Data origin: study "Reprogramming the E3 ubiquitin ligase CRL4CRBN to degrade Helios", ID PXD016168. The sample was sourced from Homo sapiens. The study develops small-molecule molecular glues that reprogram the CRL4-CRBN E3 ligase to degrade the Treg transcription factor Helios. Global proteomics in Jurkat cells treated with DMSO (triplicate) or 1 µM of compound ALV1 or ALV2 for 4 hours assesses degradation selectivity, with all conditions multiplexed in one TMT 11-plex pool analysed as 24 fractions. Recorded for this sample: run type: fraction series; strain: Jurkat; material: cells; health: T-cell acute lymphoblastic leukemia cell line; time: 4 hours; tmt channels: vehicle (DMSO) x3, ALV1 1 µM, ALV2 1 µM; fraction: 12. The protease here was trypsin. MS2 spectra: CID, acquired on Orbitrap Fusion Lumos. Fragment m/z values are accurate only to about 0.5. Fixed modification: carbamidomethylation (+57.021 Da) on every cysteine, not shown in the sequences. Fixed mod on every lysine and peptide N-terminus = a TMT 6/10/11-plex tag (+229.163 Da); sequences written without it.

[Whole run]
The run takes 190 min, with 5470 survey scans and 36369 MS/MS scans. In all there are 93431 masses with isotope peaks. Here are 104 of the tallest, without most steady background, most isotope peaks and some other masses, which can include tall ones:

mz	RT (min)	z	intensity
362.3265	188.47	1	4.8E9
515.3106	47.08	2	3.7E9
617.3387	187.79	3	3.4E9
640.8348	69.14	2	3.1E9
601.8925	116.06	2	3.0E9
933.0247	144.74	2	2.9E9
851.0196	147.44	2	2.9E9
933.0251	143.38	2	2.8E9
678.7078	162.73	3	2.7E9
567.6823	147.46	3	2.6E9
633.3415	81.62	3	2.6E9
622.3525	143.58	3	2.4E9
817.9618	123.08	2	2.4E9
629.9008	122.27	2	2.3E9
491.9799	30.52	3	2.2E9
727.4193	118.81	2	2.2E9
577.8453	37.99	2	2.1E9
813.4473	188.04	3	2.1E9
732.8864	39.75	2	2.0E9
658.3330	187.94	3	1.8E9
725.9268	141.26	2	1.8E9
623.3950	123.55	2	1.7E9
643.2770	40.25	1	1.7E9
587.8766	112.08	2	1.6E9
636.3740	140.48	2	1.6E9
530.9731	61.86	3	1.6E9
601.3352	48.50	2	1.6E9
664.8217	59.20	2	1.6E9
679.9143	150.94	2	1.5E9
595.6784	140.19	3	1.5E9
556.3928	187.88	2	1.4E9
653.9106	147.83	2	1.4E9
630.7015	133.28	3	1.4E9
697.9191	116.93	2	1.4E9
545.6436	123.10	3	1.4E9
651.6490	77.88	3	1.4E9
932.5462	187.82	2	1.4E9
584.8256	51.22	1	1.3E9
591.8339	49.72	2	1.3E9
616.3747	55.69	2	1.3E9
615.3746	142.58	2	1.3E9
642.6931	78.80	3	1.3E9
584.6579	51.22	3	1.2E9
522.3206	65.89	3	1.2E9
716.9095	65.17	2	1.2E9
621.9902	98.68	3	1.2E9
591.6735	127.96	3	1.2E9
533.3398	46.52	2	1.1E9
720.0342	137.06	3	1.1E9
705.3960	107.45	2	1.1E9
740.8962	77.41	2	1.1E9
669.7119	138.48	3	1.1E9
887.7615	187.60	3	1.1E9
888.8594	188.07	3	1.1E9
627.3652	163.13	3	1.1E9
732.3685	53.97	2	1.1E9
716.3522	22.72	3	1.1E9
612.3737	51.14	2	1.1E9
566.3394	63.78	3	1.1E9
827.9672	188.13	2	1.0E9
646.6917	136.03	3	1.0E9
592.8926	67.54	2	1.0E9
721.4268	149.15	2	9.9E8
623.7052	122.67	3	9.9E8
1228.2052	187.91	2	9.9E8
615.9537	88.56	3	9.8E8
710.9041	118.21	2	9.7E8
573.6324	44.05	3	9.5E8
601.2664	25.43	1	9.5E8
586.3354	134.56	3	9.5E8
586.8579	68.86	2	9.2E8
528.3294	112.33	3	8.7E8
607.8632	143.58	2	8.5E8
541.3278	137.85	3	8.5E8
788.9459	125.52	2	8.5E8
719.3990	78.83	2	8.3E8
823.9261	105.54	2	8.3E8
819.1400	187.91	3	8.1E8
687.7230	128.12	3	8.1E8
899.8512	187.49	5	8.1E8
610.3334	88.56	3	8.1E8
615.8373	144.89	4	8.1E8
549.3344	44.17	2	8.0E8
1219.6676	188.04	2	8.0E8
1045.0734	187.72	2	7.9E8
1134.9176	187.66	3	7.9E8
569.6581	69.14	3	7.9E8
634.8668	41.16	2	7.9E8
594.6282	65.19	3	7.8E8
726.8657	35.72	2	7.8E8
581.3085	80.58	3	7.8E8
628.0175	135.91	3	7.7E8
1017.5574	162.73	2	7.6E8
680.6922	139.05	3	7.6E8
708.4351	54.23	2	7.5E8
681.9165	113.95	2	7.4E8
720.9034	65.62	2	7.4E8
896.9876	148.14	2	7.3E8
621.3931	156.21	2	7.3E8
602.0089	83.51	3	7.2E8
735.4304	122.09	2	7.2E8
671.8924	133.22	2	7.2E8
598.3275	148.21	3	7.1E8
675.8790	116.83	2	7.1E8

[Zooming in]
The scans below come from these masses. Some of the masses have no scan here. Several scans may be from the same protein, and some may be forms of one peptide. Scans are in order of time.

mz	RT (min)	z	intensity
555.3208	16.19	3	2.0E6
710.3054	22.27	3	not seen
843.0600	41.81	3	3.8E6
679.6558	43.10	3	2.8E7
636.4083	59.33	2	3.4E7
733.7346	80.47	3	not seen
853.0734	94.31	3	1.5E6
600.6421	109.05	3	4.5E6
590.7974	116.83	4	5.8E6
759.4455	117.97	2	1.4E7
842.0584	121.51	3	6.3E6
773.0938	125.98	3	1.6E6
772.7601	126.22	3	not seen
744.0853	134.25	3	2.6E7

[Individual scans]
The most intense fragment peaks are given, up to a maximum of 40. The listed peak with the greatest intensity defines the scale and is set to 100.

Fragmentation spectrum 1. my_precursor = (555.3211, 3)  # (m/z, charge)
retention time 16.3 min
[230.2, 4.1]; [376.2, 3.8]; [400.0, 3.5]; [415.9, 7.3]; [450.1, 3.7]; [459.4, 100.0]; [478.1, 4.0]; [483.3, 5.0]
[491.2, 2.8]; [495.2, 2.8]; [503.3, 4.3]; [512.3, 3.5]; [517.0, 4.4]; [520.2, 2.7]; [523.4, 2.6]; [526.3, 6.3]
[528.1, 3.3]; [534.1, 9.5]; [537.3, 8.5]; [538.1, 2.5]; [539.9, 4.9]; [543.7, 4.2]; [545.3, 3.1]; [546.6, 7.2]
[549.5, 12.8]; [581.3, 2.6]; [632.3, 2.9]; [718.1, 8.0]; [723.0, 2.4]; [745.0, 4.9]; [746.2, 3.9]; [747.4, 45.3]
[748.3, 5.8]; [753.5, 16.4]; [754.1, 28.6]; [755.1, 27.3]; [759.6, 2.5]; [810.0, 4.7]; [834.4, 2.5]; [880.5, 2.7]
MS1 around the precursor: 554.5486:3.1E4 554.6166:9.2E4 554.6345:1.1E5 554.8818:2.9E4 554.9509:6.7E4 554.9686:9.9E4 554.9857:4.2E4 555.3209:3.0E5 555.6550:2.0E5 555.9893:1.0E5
Peptide: GSEEDSPKK (near certain, 99%)
Interpreted peaks:
mz,ion
376.2,y1
459.4,y4^2
517.0,y5^2
581.3,y6^2
503.3,b3
632.3,b4
747.4,b5
834.4,b6
549.5,precursor-18^3
748.3,b5 isotope

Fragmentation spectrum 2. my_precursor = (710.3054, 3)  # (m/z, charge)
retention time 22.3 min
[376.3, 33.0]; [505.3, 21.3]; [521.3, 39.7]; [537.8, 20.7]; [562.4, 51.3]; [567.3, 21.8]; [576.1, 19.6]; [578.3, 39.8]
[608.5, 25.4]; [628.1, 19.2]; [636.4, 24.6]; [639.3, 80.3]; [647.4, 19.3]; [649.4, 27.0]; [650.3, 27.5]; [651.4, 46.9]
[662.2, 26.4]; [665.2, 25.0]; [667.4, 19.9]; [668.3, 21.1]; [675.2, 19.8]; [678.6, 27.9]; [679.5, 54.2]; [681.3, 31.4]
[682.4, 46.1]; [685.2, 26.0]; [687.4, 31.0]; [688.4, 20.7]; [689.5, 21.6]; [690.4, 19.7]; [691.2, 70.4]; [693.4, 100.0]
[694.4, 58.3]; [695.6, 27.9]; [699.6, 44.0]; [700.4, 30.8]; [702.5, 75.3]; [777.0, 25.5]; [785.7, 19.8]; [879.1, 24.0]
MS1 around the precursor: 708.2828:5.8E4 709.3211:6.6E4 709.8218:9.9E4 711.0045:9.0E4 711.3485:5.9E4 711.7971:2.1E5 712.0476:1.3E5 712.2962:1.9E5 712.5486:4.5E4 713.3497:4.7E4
Peptide: none found

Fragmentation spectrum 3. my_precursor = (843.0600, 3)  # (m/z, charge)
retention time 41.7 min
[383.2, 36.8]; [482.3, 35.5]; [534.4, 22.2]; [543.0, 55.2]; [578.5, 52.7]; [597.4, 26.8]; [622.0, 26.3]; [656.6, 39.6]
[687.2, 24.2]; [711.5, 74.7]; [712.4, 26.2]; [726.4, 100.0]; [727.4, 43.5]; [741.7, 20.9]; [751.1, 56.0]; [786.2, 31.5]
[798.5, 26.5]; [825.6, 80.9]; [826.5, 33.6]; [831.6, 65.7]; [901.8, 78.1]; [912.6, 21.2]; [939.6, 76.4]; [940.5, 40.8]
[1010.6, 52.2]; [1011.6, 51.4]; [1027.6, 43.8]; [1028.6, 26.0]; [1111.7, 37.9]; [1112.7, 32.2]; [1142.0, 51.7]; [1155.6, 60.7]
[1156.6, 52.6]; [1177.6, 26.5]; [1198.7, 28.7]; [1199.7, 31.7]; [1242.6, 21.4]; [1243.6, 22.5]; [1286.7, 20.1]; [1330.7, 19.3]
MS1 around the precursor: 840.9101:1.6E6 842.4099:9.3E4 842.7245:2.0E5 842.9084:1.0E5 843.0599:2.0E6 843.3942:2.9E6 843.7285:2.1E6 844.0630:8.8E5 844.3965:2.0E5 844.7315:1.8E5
Peptide: NYGFSNDGASSSTANVEDVHAR (near certain, 99%)
Interpreted peaks:
mz,ion
383.2,y3
482.3,y4
597.4,y5
726.4,y6
825.6,y7
939.6,y8
1010.6,y9
1111.7,y10
1198.7,y11
687.2,y13^2
751.1,y15^2
711.5,b4
798.5,b5
912.6,b6
1027.6,b7
1155.6,b9
1242.6,b10
622.0,b10^2
901.8,b16^2
1142.0,b20^2
656.6,b11-18^2
712.4,b4 isotope
727.4,y6 isotope
826.5,y7 isotope
940.5,y8 isotope
1028.6,b7 isotope
1112.7,y10 isotope
1156.6,b9 isotope

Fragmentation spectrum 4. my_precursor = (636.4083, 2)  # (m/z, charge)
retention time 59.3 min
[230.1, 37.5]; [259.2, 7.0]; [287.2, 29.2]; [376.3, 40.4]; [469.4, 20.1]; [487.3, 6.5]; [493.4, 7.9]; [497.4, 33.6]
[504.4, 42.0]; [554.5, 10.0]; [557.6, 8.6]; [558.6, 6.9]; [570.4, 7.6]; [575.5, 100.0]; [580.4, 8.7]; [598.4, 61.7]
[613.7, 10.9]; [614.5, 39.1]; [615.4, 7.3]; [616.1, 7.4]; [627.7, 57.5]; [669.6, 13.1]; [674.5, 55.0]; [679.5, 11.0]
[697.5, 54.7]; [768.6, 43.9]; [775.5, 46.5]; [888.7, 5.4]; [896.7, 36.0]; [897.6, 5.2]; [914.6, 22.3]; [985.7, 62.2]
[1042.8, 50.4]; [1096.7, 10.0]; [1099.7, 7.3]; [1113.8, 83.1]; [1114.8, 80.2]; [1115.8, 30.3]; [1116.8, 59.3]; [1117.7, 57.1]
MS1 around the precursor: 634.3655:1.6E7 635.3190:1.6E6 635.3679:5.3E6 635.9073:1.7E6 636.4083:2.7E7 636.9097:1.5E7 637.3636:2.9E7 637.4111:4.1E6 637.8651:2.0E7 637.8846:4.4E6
Peptide: GPLTVAQK (near certain, 99%)
Interpreted peaks:
mz,ion
376.3,y1
504.4,y2
575.5,y3
674.5,y4
775.5,y5
888.7,y6
985.7,y7
493.4,y7^2
287.2,b1
497.4,b3
598.4,b4
697.5,b5
768.6,b6
896.7,b7
487.3,y2-17
580.4,b4-18
679.5,b5-18
259.2,a1
469.4,a3
570.4,a4
669.6,a5
627.7,precursor-18^2
897.6,b7 isotope

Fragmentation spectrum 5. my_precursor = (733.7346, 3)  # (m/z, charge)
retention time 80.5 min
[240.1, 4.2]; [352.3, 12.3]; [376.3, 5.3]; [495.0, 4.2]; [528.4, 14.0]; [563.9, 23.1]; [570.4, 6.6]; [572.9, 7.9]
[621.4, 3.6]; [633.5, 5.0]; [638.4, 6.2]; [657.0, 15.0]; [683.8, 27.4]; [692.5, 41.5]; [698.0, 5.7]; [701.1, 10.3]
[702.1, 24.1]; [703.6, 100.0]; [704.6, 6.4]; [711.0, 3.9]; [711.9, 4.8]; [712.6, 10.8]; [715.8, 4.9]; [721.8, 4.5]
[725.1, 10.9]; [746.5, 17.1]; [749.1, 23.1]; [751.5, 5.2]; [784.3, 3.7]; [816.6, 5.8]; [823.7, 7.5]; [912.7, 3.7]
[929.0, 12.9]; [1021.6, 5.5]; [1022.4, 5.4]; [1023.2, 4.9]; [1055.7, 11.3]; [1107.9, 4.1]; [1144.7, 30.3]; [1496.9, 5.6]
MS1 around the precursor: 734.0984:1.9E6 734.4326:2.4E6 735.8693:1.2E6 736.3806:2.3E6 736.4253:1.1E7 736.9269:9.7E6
Peptide: N[Deamidated]TNSVPETAPAAIPETK (toss-up, 55%) / NTN[Deamidated]SVPETAPAAIPETK (long shot, 35%)
Interpreted peaks, assuming the first:
mz,ion
376.3,y1
703.6,y4
352.3,y4^2
816.6,y5
1055.7,y8
746.5,b5
1144.7,b9
572.9,b9^2
621.4,b10^2
657.0,b11^2
692.5,b12^2
1496.9,b13
749.1,b13^2
912.7,b16^2
528.4,y8^2 or b8-18^2
563.9,y9^2 or b9-18^2
683.8,b12-18^2 or b12-17^2
704.6,y4 isotope

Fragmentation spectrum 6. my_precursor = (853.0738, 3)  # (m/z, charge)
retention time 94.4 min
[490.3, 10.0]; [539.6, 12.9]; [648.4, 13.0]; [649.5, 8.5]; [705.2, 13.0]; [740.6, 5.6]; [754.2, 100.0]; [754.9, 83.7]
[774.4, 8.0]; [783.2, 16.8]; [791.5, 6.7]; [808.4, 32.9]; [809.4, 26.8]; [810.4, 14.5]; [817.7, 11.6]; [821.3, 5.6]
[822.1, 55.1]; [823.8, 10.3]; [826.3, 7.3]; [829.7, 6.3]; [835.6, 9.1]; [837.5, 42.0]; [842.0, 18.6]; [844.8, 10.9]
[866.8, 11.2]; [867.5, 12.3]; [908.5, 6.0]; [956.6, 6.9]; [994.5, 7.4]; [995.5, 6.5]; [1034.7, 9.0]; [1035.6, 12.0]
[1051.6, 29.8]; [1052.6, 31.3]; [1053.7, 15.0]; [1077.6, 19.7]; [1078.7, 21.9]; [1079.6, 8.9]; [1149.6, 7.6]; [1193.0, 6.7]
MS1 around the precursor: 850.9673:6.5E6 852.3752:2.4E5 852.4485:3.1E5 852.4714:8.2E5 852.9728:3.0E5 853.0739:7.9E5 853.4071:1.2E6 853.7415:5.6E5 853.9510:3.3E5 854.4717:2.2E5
Peptide: LYNEDNVSENVGSVCGTDLSR (very likely, 90%)
Interpreted peaks:
mz,ion
490.3,y4
648.4,y6
808.4,y7
994.5,y9
1051.6,y10
1077.6,b7
754.2,b11^2
1034.7,b17^2
791.5,y7-17

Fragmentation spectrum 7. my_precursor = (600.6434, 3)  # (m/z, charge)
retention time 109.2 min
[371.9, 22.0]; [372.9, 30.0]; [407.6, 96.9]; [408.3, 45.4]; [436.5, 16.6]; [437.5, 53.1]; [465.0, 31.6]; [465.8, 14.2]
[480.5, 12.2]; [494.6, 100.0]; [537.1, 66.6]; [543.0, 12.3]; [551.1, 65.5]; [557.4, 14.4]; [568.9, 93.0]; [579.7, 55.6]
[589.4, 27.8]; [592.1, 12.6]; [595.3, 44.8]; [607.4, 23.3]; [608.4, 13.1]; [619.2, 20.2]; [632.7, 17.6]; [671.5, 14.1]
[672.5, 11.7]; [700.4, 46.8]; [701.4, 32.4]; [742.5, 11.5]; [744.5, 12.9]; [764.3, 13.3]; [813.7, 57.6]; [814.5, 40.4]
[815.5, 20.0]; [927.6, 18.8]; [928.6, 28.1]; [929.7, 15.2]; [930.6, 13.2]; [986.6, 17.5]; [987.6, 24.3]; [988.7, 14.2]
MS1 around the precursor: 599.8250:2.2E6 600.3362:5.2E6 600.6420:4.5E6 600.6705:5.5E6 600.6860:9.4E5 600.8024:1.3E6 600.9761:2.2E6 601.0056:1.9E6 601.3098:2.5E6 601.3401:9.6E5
Peptide: VFMHENLYFTNR (very likely, 95%)
Interpreted peaks:
mz,ion
700.4,y5
407.6,y6^2
927.6,y7
607.4,b3
744.5,b4
372.9,b4^2
437.5,b5^2
987.6,b6
494.6,b6^2
551.1,b7^2
632.7,b8^2
813.7,b11^2
589.4,b3-18
988.7,b6 isotope

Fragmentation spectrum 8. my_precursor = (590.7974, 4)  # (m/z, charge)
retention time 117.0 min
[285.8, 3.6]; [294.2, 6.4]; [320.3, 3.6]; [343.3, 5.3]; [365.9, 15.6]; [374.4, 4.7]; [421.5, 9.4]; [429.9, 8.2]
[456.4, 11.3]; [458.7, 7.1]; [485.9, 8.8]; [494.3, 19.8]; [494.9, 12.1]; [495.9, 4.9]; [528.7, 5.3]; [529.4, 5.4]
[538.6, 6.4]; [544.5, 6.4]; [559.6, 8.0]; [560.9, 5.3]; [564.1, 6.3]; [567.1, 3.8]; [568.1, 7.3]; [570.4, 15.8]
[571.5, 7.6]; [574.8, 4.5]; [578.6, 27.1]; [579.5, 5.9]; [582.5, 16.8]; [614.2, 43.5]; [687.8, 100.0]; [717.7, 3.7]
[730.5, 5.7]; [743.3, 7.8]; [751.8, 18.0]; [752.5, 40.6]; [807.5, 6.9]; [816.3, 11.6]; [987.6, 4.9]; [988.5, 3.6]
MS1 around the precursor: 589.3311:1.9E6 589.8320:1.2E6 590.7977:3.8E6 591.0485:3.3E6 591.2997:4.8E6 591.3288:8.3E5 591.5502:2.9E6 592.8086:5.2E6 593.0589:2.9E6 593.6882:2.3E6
Peptide: LLNCQEFAVDLEHHSYR (near certain, 99%)
Interpreted peaks:
mz,ion
528.7,y8^2
578.6,y9^2
614.2,y10^2
687.8,y11^2
751.8,y12^2
816.3,y13^2
343.3,b1
456.4,b2
570.4,b3
730.5,b4
365.9,b4^2
429.9,b5^2
987.6,b6
494.3,b6^2
320.3,y2-18
571.5,b3 isotope
988.5,b6 isotope

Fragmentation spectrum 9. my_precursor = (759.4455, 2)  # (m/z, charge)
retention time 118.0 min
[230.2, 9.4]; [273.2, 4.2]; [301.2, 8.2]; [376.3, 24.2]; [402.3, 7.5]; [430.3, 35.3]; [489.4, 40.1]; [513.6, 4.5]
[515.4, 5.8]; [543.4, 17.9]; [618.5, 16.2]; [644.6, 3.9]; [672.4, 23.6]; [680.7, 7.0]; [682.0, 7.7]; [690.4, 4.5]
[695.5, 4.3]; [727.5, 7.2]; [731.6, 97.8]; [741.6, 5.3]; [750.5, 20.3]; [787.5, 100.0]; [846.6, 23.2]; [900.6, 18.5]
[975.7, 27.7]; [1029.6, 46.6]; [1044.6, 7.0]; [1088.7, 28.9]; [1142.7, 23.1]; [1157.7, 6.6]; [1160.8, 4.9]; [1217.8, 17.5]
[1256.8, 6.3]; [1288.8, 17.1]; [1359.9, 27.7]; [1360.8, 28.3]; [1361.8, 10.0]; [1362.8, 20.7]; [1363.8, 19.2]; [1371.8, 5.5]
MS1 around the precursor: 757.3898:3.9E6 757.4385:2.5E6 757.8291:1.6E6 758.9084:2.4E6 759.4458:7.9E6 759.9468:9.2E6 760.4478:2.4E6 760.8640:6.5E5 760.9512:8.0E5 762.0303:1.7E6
Peptide: AEIEDLELK (near certain, 99%)
Interpreted peaks:
mz,ion
376.3,y1
489.4,y2
618.5,y3
731.6,y4
846.6,y5
975.7,y6
1088.7,y7
1217.8,y8
301.2,b1
430.3,b2
543.4,b3
672.4,b4
787.5,b5
900.6,b6
1029.6,b7
1142.7,b8
273.2,a1
402.3,a2
515.4,a3
644.6,a4
750.5,precursor-18^2

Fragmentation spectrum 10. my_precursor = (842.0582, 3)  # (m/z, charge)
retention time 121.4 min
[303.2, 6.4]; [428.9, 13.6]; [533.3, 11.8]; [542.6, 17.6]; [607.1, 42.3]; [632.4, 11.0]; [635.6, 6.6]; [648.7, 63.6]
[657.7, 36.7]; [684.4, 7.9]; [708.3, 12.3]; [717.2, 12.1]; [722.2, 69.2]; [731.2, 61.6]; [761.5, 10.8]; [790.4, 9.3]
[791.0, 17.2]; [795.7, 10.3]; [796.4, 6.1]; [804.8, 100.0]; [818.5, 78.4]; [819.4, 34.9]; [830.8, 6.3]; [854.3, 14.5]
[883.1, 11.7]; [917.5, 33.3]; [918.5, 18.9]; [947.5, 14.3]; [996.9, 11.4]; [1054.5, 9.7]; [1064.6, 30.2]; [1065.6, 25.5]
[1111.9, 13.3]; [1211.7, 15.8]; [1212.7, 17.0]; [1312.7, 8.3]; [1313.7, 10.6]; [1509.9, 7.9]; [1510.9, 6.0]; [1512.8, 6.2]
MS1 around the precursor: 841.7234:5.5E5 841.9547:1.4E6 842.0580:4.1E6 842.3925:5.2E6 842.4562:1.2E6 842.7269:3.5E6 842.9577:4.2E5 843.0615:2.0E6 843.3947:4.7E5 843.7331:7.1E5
Peptide: N[Ammonia-loss]GYHGDLNETFFVGEVDDGAR (likely, 65%) / NGYHGDLN[Ammonia-loss]ETFFVGEVDDGAR (long shot, 5%)
Interpreted peaks, assuming the first:
mz,ion
303.2,y3
533.3,y5
632.4,y6
761.5,y7
818.5,y8
917.5,y9
1064.6,y10
1211.7,y11
1312.7,y12
684.4,b4
428.9,b6^2
542.6,b8^2
1212.7,b9
1313.7,b10
657.7,b10^2
731.2,b11^2
804.8,b12^2
854.3,b13^2
996.9,b16^2
1054.5,b17^2
1111.9,b18^2
795.7,b12-18^2
819.4,y8 isotope
918.5,y9 isotope

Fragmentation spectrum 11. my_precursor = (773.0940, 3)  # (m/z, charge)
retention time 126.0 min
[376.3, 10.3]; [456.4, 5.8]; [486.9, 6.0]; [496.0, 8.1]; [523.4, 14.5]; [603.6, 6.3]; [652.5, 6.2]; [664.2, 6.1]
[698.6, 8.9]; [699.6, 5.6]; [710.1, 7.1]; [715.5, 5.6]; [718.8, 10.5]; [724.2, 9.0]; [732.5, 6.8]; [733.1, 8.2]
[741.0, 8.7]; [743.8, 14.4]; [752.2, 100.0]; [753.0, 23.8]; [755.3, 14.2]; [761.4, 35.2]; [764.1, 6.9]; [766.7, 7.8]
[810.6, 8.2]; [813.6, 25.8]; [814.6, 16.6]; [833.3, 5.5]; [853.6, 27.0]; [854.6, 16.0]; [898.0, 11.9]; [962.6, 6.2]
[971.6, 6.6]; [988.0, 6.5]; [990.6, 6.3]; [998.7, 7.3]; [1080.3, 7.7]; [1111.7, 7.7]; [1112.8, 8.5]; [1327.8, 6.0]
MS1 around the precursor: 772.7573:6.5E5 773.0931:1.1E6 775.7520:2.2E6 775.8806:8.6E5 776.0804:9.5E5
Peptide: LLLEN[Deamidated]GAGINTHSNEFK at M+1 (very likely, 90%)
Interpreted peaks:
mz,ion
376.3,y1
523.4,y2
652.5,y3
853.6,y5
990.6,y6
603.6,y8^2
724.2,y11^2
752.2,y12^2
456.4,b2
698.6,b4
813.6,b5
998.7,b8
1111.7,b9
664.2,b11^2
732.5,b12^2
496.0,y6^2 or y12-18^3
814.6,b5 isotope
854.6,y5 isotope

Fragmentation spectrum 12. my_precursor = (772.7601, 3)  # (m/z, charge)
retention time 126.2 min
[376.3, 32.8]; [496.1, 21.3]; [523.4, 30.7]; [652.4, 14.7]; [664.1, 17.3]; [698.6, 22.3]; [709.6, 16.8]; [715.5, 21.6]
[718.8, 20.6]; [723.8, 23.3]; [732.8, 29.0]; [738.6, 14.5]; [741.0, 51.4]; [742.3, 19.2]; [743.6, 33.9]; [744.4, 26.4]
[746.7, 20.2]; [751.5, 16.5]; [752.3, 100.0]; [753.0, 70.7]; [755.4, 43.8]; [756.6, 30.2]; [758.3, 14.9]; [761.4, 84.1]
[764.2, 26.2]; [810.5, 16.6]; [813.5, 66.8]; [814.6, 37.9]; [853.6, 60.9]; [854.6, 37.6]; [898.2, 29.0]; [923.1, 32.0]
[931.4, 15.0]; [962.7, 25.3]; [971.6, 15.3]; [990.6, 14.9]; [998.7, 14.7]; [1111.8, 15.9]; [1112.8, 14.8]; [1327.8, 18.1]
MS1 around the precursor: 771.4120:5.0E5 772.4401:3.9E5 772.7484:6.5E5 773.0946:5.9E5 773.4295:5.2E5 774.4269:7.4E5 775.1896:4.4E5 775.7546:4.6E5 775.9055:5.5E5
Peptide: LLLEN[Deamidated]GAGINTHSNEFK (near certain, 98%)
Interpreted peaks:
mz,ion
376.3,y1
523.4,y2
652.4,y3
853.6,y5
990.6,y6
752.3,y12^2
931.4,y15^2
698.6,b4
813.5,b5
998.7,b8
1111.8,b9
664.1,b11^2
732.8,b12^2
496.1,y6^2 or y12-18^3
723.8,b12-18^2 or y11^2
814.6,b5 isotope
854.6,y5 isotope

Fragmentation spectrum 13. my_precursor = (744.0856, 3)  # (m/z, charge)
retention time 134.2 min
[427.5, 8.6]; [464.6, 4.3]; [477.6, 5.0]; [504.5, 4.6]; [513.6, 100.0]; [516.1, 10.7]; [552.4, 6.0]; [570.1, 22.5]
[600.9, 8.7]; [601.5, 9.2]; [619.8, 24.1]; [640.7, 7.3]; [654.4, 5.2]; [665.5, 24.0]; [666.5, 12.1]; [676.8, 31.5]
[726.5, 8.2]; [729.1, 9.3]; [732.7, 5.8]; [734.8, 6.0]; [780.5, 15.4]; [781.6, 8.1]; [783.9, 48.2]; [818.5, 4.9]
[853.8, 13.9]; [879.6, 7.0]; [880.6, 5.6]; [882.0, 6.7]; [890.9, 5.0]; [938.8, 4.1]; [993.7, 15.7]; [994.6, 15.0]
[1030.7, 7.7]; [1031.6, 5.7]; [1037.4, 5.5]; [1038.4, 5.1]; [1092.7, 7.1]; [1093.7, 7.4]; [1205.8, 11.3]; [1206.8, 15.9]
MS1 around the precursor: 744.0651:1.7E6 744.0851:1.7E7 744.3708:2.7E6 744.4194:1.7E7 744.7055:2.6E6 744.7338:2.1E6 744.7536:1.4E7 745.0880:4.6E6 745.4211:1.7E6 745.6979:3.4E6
Peptide: RPLQEGDIVNVDITLYR (near certain, 99%)
Interpreted peaks:
mz,ion
552.4,y4
665.5,y5
780.5,y6
879.6,y7
993.7,y8
1092.7,y9
1205.8,y10
427.5,b5^2
513.6,b7^2
570.1,b8^2
619.8,b9^2
676.8,b10^2
783.9,b12^2
666.5,y5 isotope
781.6,y6 isotope

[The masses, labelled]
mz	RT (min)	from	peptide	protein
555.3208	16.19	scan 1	GSEEDSPKK	HTATSF1
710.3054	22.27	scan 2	unlabelled	-
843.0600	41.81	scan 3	NYGFSNDGASSSTANVEDVHAR	HTATSF1
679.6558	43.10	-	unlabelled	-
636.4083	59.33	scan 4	GPLTVAQK	EXOSC10
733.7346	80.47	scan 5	N[Deamidated]TNSVPETAPAAIPETK (site uncertain)	ADAR
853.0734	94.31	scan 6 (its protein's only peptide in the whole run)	LYNEDNVSENVGSVCGTDLSR	CCNI (rests on one peptide)
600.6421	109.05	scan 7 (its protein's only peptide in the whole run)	VFMHENLYFTNR	DCAF4 (rests on one peptide)
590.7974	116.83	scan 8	LLNCQEFAVDLEHHSYR	EXOSC10
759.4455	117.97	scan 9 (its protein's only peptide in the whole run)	AEIEDLELK	E2F5 (rests on one peptide)
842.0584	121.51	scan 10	N[Ammonia-loss]GYHGDLNETFFVGEVDDGAR (uncertain)	METAP1, if the peptide is right
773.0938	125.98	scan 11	LLLEN[Deamidated]GAGINTHSNEFK at M+1	ANKRD17
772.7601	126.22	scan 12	LLLEN[Deamidated]GAGINTHSNEFK	ANKRD17
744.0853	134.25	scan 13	RPLQEGDIVNVDITLYR	METAP1

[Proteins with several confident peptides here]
- Scans 1 and 3: 2 peptides of 17S U2 SnRNP complex component HTATSF1 (HTATSF1, O43719). These scans cover residues 74-95 and 493-501 of its 755 residues.
- Scans 4 and 8: 2 peptides of Exosome complex component 10 (EXOSC10, Q01780). These scans cover residues 304-320 and 672-679 of its 885 residues.